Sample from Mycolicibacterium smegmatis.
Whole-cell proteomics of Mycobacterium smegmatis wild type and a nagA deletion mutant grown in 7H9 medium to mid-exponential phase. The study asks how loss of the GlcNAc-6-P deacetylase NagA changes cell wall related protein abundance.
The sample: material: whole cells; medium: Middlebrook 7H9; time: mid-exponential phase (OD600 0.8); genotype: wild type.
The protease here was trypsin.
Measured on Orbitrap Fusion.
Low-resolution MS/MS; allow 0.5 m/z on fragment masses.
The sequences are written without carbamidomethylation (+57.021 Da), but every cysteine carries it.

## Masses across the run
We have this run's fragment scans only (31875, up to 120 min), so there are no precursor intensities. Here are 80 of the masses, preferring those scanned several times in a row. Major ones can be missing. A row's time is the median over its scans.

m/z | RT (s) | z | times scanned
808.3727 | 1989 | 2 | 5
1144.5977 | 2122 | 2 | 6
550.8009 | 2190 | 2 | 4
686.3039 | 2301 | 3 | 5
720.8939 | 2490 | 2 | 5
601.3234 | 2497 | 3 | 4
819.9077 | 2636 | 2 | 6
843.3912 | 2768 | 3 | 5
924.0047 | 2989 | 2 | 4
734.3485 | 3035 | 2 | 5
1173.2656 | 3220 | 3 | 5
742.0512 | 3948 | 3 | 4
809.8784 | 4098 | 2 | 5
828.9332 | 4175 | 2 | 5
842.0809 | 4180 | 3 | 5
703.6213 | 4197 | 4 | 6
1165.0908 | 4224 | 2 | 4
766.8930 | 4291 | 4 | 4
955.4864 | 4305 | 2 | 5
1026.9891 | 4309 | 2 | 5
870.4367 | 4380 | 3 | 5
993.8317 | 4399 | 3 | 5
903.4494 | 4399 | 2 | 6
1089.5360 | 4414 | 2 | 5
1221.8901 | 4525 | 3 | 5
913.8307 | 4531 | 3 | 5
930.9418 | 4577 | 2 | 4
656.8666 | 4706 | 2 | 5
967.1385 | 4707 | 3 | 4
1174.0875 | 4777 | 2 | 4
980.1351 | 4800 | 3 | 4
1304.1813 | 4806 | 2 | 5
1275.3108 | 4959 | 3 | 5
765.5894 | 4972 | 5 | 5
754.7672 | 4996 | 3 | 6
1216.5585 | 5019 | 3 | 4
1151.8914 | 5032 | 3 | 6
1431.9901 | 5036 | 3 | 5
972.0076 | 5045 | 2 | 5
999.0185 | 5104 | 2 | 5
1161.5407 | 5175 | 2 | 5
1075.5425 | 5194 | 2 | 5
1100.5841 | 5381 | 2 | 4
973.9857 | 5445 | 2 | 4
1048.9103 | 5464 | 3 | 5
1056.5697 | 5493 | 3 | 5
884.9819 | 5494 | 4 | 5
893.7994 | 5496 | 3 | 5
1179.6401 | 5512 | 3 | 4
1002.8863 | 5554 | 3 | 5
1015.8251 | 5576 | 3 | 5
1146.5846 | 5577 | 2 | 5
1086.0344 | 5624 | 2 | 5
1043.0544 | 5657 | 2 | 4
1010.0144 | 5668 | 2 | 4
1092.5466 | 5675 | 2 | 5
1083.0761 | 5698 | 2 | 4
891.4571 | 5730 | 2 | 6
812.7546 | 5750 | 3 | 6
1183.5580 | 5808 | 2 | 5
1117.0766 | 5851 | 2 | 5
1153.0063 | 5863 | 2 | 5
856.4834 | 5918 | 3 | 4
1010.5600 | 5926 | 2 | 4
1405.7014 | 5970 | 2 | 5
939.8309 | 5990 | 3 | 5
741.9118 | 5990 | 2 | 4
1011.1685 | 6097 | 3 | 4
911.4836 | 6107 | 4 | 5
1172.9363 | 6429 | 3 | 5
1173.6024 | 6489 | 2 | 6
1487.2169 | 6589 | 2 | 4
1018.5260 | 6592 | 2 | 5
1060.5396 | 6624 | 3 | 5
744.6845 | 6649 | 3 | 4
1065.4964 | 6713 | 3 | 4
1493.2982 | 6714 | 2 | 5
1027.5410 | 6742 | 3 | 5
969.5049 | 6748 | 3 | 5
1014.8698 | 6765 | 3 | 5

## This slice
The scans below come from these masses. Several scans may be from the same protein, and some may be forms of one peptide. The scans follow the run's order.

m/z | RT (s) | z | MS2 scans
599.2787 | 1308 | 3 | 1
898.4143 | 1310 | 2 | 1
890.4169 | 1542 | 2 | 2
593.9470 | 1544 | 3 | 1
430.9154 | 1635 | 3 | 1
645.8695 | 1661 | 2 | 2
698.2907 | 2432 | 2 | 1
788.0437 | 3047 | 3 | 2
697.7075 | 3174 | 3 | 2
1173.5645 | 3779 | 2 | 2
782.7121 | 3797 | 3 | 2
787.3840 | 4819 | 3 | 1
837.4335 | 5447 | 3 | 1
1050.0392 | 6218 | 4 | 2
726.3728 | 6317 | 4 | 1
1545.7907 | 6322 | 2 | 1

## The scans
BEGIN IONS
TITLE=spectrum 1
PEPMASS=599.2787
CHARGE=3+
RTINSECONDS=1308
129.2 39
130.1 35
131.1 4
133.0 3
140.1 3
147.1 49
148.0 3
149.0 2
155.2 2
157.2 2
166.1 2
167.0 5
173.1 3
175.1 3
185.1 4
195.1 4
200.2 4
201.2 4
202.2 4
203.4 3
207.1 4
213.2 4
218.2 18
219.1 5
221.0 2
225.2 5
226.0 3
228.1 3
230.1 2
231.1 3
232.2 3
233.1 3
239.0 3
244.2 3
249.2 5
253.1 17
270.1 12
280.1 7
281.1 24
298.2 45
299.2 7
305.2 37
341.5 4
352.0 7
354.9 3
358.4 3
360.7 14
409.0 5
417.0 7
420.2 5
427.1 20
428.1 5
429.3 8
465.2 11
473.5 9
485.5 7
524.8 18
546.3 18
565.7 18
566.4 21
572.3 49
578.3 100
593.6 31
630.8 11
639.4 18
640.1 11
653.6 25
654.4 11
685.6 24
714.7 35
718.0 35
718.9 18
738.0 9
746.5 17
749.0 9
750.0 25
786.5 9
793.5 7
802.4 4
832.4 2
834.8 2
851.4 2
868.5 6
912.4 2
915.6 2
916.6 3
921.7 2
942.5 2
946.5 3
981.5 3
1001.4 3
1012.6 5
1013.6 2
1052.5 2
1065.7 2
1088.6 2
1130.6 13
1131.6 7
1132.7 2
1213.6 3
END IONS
Shortlist: {"CHEHRPELAM(ox)VDSAK": "99%"}
From: Isocitrate dehydrogenase [NADP] (MSMEG_1654, A0QSZ3)
Interpreted peaks: {"y1-H2O": 129.2, "a1": 133.0, "y1": 147.1, "y2-H2O": 200.2, "y2": 218.2, "a2": 270.1, "b2-H2O": 280.1, "b2-NH3": 281.1, "b2": 298.2, "y3": 305.2, "y4": 420.2, "b3": 427.1, "b3 isotope": 428.1, "b7-NH3 2+ or b7-H2O 2+": 465.2, "b7 2+": 473.5, "y14 3+ or b4-H2O": 546.3, "b9 2+": 565.7, "precursor-H2O 3+": 593.6, "b10 2+": 639.4, "y12 2+": 685.6, "b12 2+": 746.5, "y13 2+": 750.0, "b7": 946.5, "b9": 1130.6, "b9 isotope": 1131.6}

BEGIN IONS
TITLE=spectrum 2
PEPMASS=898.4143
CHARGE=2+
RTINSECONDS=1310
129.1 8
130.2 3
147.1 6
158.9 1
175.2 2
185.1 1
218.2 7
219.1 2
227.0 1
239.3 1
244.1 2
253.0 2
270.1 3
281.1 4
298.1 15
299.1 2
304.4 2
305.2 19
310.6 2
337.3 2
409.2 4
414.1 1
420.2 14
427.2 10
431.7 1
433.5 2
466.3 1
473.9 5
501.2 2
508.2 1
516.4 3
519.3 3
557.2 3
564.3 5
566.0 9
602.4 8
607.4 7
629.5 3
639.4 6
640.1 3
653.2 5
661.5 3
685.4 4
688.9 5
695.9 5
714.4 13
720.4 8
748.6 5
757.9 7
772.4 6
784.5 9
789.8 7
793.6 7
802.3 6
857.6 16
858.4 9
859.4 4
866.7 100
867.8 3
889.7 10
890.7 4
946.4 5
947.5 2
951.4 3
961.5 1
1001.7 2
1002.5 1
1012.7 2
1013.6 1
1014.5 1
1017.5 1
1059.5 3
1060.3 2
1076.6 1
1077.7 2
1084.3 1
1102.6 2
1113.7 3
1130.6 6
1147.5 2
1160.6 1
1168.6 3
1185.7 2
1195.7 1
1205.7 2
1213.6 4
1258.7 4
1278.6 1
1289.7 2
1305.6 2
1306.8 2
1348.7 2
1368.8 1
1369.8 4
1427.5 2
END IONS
Same neutral mass as scan 1, in a different charge state and at about the same time. Shared peaks include that scan's b7, b9, b9 2+, y1, y2, y3, y4 and y12 2+.
Shortlist: {"CHEHRPELAM(ox)VDSAK": "99%"}
From: Isocitrate dehydrogenase [NADP] (MSMEG_1654, A0QSZ3)
Interpreted peaks: {"y1-H2O": 129.1, "y1": 147.1, "y2": 218.2, "a2": 270.1, "b2": 298.1, "y3": 305.2, "b3-H2O": 409.2, "y4": 420.2, "b3": 427.2, "y5": 519.3, "b4": 564.3, "b9 2+": 566.0, "y12 2+": 685.4, "b5": 720.4, "precursor-H2O 2+": 889.7, "b7": 946.4, "b7 isotope": 947.5, "a9": 1102.6, "b9-NH3": 1113.7, "b9": 1130.6, "y12": 1369.8}

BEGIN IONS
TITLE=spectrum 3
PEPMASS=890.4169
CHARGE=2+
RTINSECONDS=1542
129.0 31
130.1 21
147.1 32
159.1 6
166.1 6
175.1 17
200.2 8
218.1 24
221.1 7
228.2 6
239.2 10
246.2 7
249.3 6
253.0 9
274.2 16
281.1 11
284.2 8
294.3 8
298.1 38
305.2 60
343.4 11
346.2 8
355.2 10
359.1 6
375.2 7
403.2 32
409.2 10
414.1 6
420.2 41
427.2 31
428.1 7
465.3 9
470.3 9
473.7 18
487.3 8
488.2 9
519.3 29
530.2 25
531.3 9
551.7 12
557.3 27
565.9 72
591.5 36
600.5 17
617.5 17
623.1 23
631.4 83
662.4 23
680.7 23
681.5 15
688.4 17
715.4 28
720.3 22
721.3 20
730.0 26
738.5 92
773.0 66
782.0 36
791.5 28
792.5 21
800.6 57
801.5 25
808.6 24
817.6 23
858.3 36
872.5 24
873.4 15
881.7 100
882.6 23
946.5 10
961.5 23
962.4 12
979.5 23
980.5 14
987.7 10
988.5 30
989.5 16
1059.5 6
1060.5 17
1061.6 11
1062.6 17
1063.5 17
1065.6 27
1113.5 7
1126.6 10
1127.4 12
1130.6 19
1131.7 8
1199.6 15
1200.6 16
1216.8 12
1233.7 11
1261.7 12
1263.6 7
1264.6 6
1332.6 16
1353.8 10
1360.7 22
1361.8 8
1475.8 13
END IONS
Relative to scan 2, the neutral mass is about 15.99 Da lighter. Shared peaks include that scan's b5, b9, b9 2+, y1, y2, y3, y4 and y5. Moved by the same mass: that scan's y12 to 1353.8.
Shortlist: {"CHEHRPELAMVDSAK": "99%"}
From: Isocitrate dehydrogenase [NADP] (MSMEG_1654, A0QSZ3)
Interpreted peaks: {"y1-H2O": 129.0, "y1": 147.1, "y2-H2O": 200.2, "y2": 218.1, "b2": 298.1, "y3": 305.2, "y4-NH3": 403.2, "b3-H2O": 409.2, "y4": 420.2, "b3": 427.2, "b3 isotope": 428.1, "y5": 519.3, "b9 2+": 565.9, "b10 2+": 631.4, "b5": 720.3, "b12 2+": 738.5, "b13 2+": 782.0, "precursor-H2O 2+": 881.7, "b7 or y9-NH3": 946.5, "b8": 1059.5, "y10": 1060.5, "y10 isotope": 1061.6, "b9-NH3": 1113.5, "b9": 1130.6, "b9 isotope": 1131.7, "y11": 1216.8, "b10": 1261.7, "a11": 1332.6, "y12": 1353.8, "b11": 1360.7, "b11 isotope": 1361.8, "b12": 1475.8}

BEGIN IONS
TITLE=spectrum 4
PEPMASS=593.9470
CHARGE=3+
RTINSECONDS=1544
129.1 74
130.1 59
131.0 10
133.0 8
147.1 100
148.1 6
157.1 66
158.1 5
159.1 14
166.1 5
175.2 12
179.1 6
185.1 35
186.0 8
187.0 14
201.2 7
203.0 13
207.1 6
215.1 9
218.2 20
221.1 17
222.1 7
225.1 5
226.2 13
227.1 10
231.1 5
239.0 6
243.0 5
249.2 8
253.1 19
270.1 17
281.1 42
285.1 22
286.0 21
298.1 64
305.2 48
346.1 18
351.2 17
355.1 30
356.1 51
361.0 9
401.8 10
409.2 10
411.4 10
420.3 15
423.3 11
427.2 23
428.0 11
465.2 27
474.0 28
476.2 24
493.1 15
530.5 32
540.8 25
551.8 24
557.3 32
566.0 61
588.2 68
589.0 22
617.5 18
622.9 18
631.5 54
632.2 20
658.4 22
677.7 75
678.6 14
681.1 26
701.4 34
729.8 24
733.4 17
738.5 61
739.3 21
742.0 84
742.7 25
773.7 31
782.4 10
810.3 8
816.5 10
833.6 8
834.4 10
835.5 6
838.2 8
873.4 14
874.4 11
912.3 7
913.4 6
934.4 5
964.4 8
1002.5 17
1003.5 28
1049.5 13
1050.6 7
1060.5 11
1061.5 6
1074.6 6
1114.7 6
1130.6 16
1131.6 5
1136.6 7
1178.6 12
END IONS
The same neutral mass as scan 3, in a different charge state and at about the same time. Shared peaks include that scan's b9 2+, b10 2+, b12 2+, y1, y2, y3, y4 and y10.
Shortlist: {"CHEHRPELAMVDSAK": "99%"}
From: Isocitrate dehydrogenase [NADP] (MSMEG_1654, A0QSZ3)
Interpreted peaks: {"y1-H2O": 129.1, "a1": 133.0, "y1": 147.1, "y2-NH3": 201.2, "y2": 218.2, "a2": 270.1, "b2": 298.1, "y3": 305.2, "y7 2+ or b5 2+": 361.0, "y4": 420.3, "b3": 427.2, "b8 2+": 530.5, "y14 3+": 540.8, "b9 2+": 566.0, "precursor-H2O 3+": 588.2, "b10 2+": 631.5, "y12 2+": 677.7, "b11 2+": 681.1, "b12 2+": 738.5, "y13 2+": 742.0, "y14 2+": 810.3, "y8": 834.4, "y8 isotope": 835.5, "y10": 1060.5, "y10 isotope": 1061.5, "b9": 1130.6, "b9 isotope": 1131.6}

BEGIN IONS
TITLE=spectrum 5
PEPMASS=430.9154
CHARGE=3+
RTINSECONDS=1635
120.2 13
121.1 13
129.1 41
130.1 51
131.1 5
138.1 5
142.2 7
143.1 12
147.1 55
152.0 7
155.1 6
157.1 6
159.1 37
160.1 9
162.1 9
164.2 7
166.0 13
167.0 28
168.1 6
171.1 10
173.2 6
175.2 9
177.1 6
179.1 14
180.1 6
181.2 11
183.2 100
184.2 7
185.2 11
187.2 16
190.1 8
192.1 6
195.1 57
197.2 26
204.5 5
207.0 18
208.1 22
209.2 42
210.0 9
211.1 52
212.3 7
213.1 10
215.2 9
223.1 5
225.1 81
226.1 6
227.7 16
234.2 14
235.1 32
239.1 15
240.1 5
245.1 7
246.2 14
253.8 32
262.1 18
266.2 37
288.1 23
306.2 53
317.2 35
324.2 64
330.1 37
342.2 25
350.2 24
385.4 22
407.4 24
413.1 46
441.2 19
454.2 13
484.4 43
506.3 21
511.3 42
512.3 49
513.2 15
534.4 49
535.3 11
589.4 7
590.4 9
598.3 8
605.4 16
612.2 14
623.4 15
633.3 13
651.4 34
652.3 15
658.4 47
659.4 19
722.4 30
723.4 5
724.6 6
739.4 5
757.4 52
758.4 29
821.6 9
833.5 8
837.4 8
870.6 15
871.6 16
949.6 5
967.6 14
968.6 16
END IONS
Shortlist: {"VSHPIVFGHAVK": "99%"}
From: Isocitrate dehydrogenase [NADP] (MSMEG_1654, A0QSZ3)
Interpreted peaks: {"imm(F)": 120.2, "y1-H2O": 129.1, "y1": 147.1, "a2": 159.1, "b2": 187.2, "b4 2+": 211.1, "y4 2+": 227.7, "y2": 246.2, "y3": 317.2, "b3": 324.2, "y6 2+": 330.1, "y4": 454.2, "y9 2+": 484.4, "a5": 506.3, "y5": 511.3, "b5": 534.4, "b5 isotope": 535.3, "b6": 633.3, "y6": 658.4, "y6 isotope": 659.4, "y7": 757.4, "y7 isotope": 758.4, "b8": 837.4, "y8": 870.6, "y9": 967.6}

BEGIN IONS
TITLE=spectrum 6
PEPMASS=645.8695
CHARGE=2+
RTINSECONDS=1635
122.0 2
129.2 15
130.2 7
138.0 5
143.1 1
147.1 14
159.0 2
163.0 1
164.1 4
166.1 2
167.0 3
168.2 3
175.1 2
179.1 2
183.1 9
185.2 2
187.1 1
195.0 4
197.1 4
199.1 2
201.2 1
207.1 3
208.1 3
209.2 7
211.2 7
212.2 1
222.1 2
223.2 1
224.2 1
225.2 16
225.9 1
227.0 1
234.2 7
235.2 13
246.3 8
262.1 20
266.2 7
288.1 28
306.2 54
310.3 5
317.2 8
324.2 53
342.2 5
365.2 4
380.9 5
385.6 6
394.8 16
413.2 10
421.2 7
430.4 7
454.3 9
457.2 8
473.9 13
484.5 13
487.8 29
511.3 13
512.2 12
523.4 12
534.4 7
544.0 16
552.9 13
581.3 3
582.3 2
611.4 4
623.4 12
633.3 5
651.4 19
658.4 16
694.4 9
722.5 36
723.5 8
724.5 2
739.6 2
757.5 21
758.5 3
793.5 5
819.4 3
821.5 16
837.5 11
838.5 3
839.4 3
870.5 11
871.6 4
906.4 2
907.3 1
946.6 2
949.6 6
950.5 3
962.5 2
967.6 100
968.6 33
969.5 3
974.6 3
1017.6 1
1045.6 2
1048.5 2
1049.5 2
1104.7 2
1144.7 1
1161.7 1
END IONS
The same neutral mass as scan 5, at another charge and at about the same time. Recurring here: scan 5's y3, y4, y5, y6, y7, y8, y9 and y9 2+.
Shortlist: {"VSHPIVFGHAVK": "99%"}
From: Isocitrate dehydrogenase [NADP] (MSMEG_1654, A0QSZ3)
Interpreted peaks: {"y1-H2O": 129.2, "y1": 147.1, "y2": 246.3, "b3-H2O": 306.2, "y3": 317.2, "b3": 324.2, "b4": 421.2, "y4": 454.3, "y9 2+": 484.5, "b9 2+": 487.8, "y5": 511.3, "b10 2+": 523.4, "b5": 534.4, "y10 2+": 552.9, "b6": 633.3, "y6": 658.4, "y7": 757.5, "y7 isotope": 758.5, "b8-H2O": 819.4, "b8": 837.5, "b8 isotope": 838.5, "y8": 870.5, "y8 isotope": 871.6, "y9-H2O": 949.6, "y9": 967.6, "y9 isotope": 968.6, "b9": 974.6, "b10": 1045.6}

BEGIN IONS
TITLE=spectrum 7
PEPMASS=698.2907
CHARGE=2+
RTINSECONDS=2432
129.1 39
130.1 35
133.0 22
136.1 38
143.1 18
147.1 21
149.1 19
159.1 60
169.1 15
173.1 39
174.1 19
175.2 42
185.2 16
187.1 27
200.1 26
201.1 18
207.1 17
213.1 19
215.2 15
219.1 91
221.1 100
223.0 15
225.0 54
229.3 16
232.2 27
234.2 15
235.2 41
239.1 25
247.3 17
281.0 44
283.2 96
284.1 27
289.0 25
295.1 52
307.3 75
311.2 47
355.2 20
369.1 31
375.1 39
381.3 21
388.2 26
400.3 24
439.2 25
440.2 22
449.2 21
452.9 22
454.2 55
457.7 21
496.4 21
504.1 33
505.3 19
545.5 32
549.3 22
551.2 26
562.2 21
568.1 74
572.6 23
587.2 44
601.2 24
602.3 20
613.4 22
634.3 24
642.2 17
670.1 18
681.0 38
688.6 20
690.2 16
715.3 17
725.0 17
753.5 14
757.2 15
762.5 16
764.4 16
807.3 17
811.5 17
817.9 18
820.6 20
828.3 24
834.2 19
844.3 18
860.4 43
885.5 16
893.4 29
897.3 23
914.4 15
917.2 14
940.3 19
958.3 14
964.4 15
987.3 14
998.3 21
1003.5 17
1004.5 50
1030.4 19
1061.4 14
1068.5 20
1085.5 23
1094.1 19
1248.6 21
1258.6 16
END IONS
Shortlist: {"M(ox)YQEM(ox)INFCK": "99%"}
From: Isocitrate dehydrogenase [NADP] (MSMEG_1654, A0QSZ3)
Interpreted peaks: {"y1-H2O": 129.1, "imm(Y)": 136.1, "y1": 147.1, "a2": 283.2, "y2-H2O": 289.0, "y2": 307.3, "b2": 311.2, "b3": 439.2, "y3": 454.2, "b4-NH3 or y4-NH3": 551.2, "y4 or b4": 568.1, "b5": 715.3, "y6 or b6": 828.3, "y8": 1085.5, "y9": 1248.6}

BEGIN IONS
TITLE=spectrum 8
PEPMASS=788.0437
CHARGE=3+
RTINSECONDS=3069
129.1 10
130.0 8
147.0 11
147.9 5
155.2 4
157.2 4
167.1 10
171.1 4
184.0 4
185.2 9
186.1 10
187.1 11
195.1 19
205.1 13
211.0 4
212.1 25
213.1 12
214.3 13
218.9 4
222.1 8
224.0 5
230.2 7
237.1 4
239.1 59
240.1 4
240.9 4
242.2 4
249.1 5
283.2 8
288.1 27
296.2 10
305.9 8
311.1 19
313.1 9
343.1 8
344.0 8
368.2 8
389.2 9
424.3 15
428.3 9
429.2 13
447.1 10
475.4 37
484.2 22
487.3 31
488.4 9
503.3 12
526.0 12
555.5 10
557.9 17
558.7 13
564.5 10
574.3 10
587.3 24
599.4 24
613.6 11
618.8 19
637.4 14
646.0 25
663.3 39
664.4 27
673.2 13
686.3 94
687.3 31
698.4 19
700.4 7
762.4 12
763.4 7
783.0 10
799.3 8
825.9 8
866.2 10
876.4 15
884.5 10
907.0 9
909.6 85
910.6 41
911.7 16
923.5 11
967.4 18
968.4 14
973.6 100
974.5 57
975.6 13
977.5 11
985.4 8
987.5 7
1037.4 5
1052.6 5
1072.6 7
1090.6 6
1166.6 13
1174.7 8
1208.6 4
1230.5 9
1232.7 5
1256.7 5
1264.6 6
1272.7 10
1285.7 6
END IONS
Shortlist: {"THGQFDPTTM(ox)GTVPNVGLM(ox)AQK": "99%"}
From: Isocitrate dehydrogenase [NADP] (MSMEG_1654, A0QSZ3)
Interpreted peaks: {"y1-H2O": 129.1, "y1": 147.0, "a2": 211.0, "b2": 239.1, "b3": 296.2, "b4": 424.3, "y9 2+": 487.3, "y11 2+": 587.3, "b12 2+": 646.0, "y6": 663.3, "b6": 686.3, "b6 isotope": 687.3, "y7": 762.4, "y7 isotope": 763.4, "y8": 876.4, "b8": 884.5, "b9-H2O": 967.4, "y9": 973.6, "y9 isotope": 974.5, "b9": 985.4, "y10": 1072.6, "y12": 1230.5}

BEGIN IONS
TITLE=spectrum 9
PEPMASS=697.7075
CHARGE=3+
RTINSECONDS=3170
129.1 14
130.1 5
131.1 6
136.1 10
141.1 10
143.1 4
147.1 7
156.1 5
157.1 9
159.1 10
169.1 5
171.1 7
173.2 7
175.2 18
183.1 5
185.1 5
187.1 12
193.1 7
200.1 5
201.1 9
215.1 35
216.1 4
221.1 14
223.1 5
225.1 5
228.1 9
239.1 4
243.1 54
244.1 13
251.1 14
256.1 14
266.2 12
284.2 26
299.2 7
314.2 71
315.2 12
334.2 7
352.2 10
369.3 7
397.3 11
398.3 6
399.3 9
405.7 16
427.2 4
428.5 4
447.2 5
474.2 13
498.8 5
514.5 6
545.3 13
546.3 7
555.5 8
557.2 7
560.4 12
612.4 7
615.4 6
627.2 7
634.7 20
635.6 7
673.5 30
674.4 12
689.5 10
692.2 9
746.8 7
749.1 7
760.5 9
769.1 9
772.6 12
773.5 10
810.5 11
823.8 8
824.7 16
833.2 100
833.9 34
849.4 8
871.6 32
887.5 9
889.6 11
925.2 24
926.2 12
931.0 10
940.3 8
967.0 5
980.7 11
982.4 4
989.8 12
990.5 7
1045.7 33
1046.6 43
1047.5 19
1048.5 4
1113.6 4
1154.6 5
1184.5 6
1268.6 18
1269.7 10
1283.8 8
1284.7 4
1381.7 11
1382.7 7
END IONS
Shortlist: {"IEALPASQREEIIEDLHK": "99%"}
From: Isocitrate dehydrogenase [NADP] (MSMEG_1654, A0QSZ3)
Interpreted peaks: {"y1-H2O": 129.1, "y1": 147.1, "a2": 215.1, "b2-H2O": 225.1, "b2": 243.1, "y2-H2O": 266.2, "y2": 284.2, "b3": 314.2, "y3": 397.3, "a4": 399.3, "b4": 427.2, "y8 2+": 498.8, "y12 2+": 749.1, "b8": 810.5, "y14 2+": 833.2, "y15 2+": 889.6, "y16 2+": 925.2, "y17-H2O 2+": 980.7, "y17 2+": 989.8}

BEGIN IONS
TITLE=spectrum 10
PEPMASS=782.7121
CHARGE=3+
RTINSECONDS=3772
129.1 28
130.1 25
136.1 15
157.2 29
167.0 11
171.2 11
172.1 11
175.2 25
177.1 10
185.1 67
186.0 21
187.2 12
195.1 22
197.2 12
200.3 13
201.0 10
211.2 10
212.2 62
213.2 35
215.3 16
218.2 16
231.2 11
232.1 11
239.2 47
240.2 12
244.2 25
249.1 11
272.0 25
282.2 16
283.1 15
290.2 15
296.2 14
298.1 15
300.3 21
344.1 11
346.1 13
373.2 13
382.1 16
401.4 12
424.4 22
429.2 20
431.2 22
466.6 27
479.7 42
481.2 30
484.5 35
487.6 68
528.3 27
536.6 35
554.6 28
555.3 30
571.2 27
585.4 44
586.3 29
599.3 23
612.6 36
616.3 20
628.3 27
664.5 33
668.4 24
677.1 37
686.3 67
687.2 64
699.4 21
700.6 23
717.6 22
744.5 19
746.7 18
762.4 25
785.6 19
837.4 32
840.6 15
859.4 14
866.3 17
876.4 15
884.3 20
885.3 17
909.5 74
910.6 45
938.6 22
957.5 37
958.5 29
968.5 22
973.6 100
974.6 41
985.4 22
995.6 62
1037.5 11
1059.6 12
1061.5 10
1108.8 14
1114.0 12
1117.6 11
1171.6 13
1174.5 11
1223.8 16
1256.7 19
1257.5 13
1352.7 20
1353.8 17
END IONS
Relative to scan 8, this peptide measures about 15.99 Da lighter. Recurring here: that scan's b4, b6, b8, b9, y7, y8, y9 and y9 2+.
Shortlist: {"THGQFDPTTMGTVPNVGLM(ox)AQK": "98%"}
From: Isocitrate dehydrogenase [NADP] (MSMEG_1654, A0QSZ3)
Interpreted peaks: {"a2": 211.2, "b2": 239.2, "b3": 296.2, "y3": 346.1, "b4": 424.4, "y9 2+": 487.6, "b5": 571.2, "b6-H2O": 668.4, "b6": 686.3, "y7-H2O": 744.5, "y7": 762.4, "b8-H2O": 866.3, "y8": 876.4, "b8": 884.3, "b9-NH3": 968.5, "y9": 973.6, "y9 isotope": 974.6, "b9": 985.4}

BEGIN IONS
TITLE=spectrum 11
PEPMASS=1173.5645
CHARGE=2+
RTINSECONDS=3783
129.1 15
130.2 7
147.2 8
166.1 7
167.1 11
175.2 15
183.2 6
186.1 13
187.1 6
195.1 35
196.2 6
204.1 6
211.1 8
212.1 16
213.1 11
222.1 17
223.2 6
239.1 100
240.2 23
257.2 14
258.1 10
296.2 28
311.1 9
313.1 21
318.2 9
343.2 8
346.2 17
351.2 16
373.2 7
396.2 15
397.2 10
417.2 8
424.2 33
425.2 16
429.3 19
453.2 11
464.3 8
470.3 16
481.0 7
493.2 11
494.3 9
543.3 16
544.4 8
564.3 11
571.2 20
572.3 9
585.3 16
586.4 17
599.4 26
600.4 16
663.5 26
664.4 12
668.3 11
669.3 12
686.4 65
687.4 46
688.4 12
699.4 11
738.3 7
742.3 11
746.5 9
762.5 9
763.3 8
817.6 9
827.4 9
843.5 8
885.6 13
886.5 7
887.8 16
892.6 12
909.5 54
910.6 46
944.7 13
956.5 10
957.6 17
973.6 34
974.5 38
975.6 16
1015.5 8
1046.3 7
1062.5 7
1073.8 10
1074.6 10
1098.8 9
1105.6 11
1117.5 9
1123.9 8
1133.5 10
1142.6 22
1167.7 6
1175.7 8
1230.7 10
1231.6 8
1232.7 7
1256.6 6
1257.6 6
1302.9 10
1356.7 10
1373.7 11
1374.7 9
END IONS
Same neutral mass as scan 10, at another charge and at about the same time. Recurring here: scan 10's b2, b3, b4, b5, b6, y3, y7 and y9.
Shortlist: {"THGQFDPTTMGTVPNVGLM(ox)AQK": "99%"}
From: Isocitrate dehydrogenase [NADP] (MSMEG_1654, A0QSZ3)
Interpreted peaks: {"y1-H2O": 129.1, "y1": 147.2, "a2": 211.1, "b2": 239.1, "y2-H2O": 257.2, "b3": 296.2, "y3": 346.2, "a4": 396.2, "b4": 424.2, "y4": 493.2, "a5": 543.3, "b5": 571.2, "b5 isotope": 572.3, "y6": 663.5, "y6 isotope": 664.4, "b6-H2O": 668.3, "b6-NH3": 669.3, "b6": 686.4, "y7": 762.5, "y9-NH3": 956.5, "a9": 957.6, "y9": 973.6, "y12": 1230.7, "y12 isotope": 1231.6, "b12-H2O": 1256.6, "b12-NH3": 1257.6, "b13-NH3": 1356.7, "b13": 1373.7, "b13 isotope": 1374.7}

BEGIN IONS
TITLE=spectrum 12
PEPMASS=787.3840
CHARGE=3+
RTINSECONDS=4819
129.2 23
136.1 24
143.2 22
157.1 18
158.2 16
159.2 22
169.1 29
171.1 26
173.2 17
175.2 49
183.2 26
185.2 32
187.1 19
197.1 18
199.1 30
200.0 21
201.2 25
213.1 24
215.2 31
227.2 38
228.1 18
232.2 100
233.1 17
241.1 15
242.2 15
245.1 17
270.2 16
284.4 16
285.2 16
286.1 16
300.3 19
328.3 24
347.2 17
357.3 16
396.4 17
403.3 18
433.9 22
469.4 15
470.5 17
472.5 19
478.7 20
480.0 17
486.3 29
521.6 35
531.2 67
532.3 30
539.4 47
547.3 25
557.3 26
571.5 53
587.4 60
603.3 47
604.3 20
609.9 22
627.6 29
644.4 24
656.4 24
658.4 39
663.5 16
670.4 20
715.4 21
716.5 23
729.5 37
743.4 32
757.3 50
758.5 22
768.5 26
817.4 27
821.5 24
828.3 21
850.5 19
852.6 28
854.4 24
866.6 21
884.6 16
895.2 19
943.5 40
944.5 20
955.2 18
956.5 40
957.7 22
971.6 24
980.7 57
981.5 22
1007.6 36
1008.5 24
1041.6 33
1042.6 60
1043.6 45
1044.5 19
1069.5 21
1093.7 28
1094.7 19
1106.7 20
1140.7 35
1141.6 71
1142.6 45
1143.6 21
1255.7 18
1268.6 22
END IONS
Shortlist: {"GISNFHSPSDVIVDASM(ox)PAMIR": "60%", "GISNFHSPSDVIVDASMPAM(ox)IR": "35%"}
From: Isocitrate dehydrogenase [NADP] (MSMEG_1654, A0QSZ3)
Interpreted peaks, assuming the first: {"a2": 143.2, "b2": 171.1, "y1": 175.2, "y2-H2O": 270.2, "b11 2+": 571.5, "y5": 587.4, "b6": 656.4, "a7": 715.4, "y6-H2O": 716.5, "b7": 743.4, "y7": 821.5, "b19 2+": 971.6, "y9": 1007.6, "y9 isotope": 1008.5, "b10": 1042.6, "b10 isotope": 1043.6, "b21 2+": 1093.7, "y10": 1106.7, "b11": 1141.6, "b11 isotope": 1142.6}

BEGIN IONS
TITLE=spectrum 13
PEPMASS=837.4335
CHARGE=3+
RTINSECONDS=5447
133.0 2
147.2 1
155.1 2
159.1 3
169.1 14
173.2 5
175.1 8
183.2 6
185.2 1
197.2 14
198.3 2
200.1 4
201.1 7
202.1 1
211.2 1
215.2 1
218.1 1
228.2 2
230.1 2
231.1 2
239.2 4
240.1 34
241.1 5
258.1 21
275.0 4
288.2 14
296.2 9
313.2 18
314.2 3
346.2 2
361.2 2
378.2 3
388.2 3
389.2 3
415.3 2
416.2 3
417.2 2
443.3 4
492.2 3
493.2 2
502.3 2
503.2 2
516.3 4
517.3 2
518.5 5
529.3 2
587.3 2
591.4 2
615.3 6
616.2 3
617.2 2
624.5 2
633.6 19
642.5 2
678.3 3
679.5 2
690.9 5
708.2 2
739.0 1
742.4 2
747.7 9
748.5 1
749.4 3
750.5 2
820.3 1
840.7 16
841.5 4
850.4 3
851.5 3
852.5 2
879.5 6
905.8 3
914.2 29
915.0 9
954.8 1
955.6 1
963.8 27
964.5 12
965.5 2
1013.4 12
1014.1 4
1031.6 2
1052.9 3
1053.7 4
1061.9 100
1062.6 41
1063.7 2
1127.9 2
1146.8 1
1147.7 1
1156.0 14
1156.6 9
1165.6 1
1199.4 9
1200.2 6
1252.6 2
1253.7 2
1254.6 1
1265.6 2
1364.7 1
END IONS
Shortlist: {"LSGMPVVFWLDTERPHEVELR": "99%"}
From: Isocitrate dehydrogenase [NADP] (MSMEG_1654, A0QSZ3)
Interpreted peaks: {"imm(W)": 159.1, "a2": 173.2, "y1": 175.1, "b2-H2O": 183.2, "b2": 201.1, "b3-H2O": 240.1, "b3": 258.1, "y2": 288.2, "a4": 361.2, "y4": 516.3, "y4 isotope": 517.3, "y10 2+": 633.6, "y11 2+": 690.9, "y12 2+": 747.7, "y13 2+": 840.7, "y7": 879.5, "y14 2+": 914.2, "y15 2+": 963.8, "y16 2+": 1013.4, "y17 2+": 1061.9, "y19 2+": 1156.0, "y20 2+": 1199.4, "y10": 1265.6}

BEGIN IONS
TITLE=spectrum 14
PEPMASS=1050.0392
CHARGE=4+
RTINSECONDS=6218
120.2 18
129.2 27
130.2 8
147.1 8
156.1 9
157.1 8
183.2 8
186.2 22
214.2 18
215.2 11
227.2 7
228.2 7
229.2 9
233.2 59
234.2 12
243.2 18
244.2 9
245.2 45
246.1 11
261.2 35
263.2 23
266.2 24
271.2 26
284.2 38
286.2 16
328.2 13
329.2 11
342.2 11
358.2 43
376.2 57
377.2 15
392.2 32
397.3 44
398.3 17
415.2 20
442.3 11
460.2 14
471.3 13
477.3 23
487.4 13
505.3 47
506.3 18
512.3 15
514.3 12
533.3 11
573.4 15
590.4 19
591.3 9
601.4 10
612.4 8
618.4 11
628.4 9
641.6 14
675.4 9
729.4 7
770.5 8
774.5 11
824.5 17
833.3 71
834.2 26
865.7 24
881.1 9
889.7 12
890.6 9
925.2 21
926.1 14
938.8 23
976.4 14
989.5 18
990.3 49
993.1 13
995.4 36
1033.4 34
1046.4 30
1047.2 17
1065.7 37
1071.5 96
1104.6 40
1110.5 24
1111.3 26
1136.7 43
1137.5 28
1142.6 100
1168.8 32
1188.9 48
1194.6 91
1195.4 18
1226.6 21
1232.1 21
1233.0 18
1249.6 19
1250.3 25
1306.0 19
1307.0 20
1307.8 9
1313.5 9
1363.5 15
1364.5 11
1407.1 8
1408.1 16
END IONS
Against scan 9, this peptide measures about 2106.03 Da heavier. Recurring here: scan 9's y1, y2, y3, y15 2+ and y16 2+.
Shortlist: {"LFDELGVNVNNGLSDLYDKIEALPASQREEIIEDLHK": "99%"}
From: Isocitrate dehydrogenase [NADP] (MSMEG_1654, A0QSZ3)
Interpreted peaks: {"imm(F)": 120.2, "y1-H2O": 129.2, "y1": 147.1, "a2": 233.2, "b2-H2O": 243.2, "b2": 261.2, "y2-H2O": 266.2, "y2": 284.2, "b3-H2O": 358.2, "b3": 376.2, "b3 isotope": 377.2, "y3": 397.3, "y3 isotope": 398.3, "a4": 477.3, "b4": 505.3, "b4 isotope": 506.3, "y4": 512.3, "a5": 590.4, "b5": 618.4, "y10 2+": 641.6, "b6": 675.4, "b7": 774.5, "y21 3+ or y14 2+": 833.3, "y15 2+": 889.7, "y16 2+": 925.2, "b18 2+": 990.3, "y18 2+": 1046.4, "y19 2+ or b20 2+": 1110.5, "y22 2+": 1306.0, "y23 2+": 1363.5, "y24 2+": 1407.1}

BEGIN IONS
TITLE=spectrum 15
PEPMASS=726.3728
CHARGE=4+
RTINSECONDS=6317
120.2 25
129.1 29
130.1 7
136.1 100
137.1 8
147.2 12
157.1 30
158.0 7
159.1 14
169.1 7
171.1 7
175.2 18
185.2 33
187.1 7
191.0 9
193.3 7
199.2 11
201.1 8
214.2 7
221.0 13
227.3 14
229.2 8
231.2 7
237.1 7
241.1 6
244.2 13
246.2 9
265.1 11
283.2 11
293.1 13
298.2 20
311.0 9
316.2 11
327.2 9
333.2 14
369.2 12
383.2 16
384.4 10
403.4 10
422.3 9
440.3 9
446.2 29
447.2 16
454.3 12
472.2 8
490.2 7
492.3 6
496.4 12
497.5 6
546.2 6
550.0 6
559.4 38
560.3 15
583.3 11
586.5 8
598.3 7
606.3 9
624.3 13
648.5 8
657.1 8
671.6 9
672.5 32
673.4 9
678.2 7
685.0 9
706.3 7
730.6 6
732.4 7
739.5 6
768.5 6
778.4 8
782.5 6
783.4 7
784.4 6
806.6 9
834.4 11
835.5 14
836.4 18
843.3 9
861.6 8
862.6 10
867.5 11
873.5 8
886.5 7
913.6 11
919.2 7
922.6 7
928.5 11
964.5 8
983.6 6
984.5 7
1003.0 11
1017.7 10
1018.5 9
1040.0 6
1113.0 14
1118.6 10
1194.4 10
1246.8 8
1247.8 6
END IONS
Shortlist: {"ALIAFYEEQIEDAYKTGVMFSLHVK": "99%"}
From: Isocitrate dehydrogenase [NADP] (MSMEG_1654, A0QSZ3)
Interpreted peaks: {"imm(F)": 120.2, "y1-H2O": 129.1, "imm(Y)": 136.1, "y1": 147.2, "a2": 157.1, "b2": 185.2, "y2-NH3": 229.2, "y2": 246.2, "b3": 298.2, "b4": 369.2, "y3": 383.2, "y4": 496.4, "y5": 583.3, "y6": 730.6, "y7": 861.6, "y17 2+": 983.6, "y9": 1017.7, "y19 2+": 1113.0, "y10": 1118.6, "y20 2+": 1194.4, "y11": 1246.8, "y11 isotope": 1247.8}

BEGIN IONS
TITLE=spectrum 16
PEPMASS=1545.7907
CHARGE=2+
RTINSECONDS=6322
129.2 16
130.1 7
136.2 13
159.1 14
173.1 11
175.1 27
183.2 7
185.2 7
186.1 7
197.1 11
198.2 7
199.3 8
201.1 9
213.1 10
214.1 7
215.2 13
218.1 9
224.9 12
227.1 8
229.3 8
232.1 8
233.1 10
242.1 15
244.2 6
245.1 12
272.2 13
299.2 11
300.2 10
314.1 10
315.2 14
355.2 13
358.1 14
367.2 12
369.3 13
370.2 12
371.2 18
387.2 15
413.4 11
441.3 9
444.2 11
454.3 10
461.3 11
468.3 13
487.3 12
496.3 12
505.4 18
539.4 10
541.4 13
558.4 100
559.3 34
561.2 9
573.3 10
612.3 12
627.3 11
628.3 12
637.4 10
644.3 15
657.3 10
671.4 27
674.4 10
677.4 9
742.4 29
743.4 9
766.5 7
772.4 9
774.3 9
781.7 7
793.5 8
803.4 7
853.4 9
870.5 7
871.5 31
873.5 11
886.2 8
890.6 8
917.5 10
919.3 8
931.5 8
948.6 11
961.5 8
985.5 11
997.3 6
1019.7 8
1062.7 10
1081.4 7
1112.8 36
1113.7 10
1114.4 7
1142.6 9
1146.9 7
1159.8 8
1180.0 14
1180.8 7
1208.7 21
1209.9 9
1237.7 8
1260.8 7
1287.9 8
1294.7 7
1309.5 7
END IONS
Shortlist: {"LFDELGVNVNNGLSDLYDKIEALPASQR": "90%"}
From: Isocitrate dehydrogenase [NADP] (MSMEG_1654, A0QSZ3)
Interpreted peaks: {"imm(Y)": 136.2, "y1": 175.1, "a2": 233.1, "b2-NH3": 244.2, "b3-H2O": 358.1, "y4-NH3": 444.2, "y4": 461.3, "b4-H2O": 487.3, "b4": 505.4, "y5": 558.4, "y5 isotope": 559.3, "b6-H2O": 657.3, "y6": 671.4, "y7": 742.4, "y7 isotope": 743.4, "b8-H2O": 870.5, "y8": 871.5, "y10": 1112.8, "y10 isotope": 1113.7, "y22 2+": 1208.7}

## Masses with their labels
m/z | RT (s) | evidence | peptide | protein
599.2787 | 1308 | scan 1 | CHEHRPELAM(ox)VDSAK | Isocitrate dehydrogenase [NADP] (A0QSZ3)
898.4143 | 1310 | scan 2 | CHEHRPELAM(ox)VDSAK | Isocitrate dehydrogenase [NADP] (A0QSZ3)
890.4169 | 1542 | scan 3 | CHEHRPELAMVDSAK | Isocitrate dehydrogenase [NADP] (A0QSZ3)
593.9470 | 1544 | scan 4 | CHEHRPELAMVDSAK | Isocitrate dehydrogenase [NADP] (A0QSZ3)
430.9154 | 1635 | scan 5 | VSHPIVFGHAVK | Isocitrate dehydrogenase [NADP] (A0QSZ3)
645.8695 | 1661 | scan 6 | VSHPIVFGHAVK | Isocitrate dehydrogenase [NADP] (A0QSZ3)
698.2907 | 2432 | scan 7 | M(ox)YQEM(ox)INFCK | Isocitrate dehydrogenase [NADP] (A0QSZ3)
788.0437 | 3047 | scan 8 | THGQFDPTTM(ox)GTVPNVGLM(ox)AQK | Isocitrate dehydrogenase [NADP] (A0QSZ3)
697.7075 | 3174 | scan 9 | IEALPASQREEIIEDLHK | Isocitrate dehydrogenase [NADP] (A0QSZ3)
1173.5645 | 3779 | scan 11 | THGQFDPTTMGTVPNVGLM(ox)AQK | Isocitrate dehydrogenase [NADP] (A0QSZ3)
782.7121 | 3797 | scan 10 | THGQFDPTTMGTVPNVGLM(ox)AQK | Isocitrate dehydrogenase [NADP] (A0QSZ3)
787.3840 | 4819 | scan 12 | GISNFHSPSDVIVDASM(ox)PAMIR (site uncertain) | Isocitrate dehydrogenase [NADP] (A0QSZ3)
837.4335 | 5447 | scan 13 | LSGMPVVFWLDTERPHEVELR | Isocitrate dehydrogenase [NADP] (A0QSZ3)
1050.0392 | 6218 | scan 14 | LFDELGVNVNNGLSDLYDKIEALPASQREEIIEDLHK | Isocitrate dehydrogenase [NADP] (A0QSZ3)
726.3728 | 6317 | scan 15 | ALIAFYEEQIEDAYKTGVMFSLHVK | Isocitrate dehydrogenase [NADP] (A0QSZ3)
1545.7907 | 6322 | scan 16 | LFDELGVNVNNGLSDLYDKIEALPASQR | Isocitrate dehydrogenase [NADP] (A0QSZ3)

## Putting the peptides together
- Scans 1, 2, 3, 4, 5, 6, 7, 8, 9, 10, 11, 12, 13, 14, 15 and 16: 10 peptides of Isocitrate dehydrogenase [NADP] (MSMEG_1654, A0QSZ3). These scans cover residues 233-257, 263-274, 287-360, 387-418 and 482-502 of its 743 residues.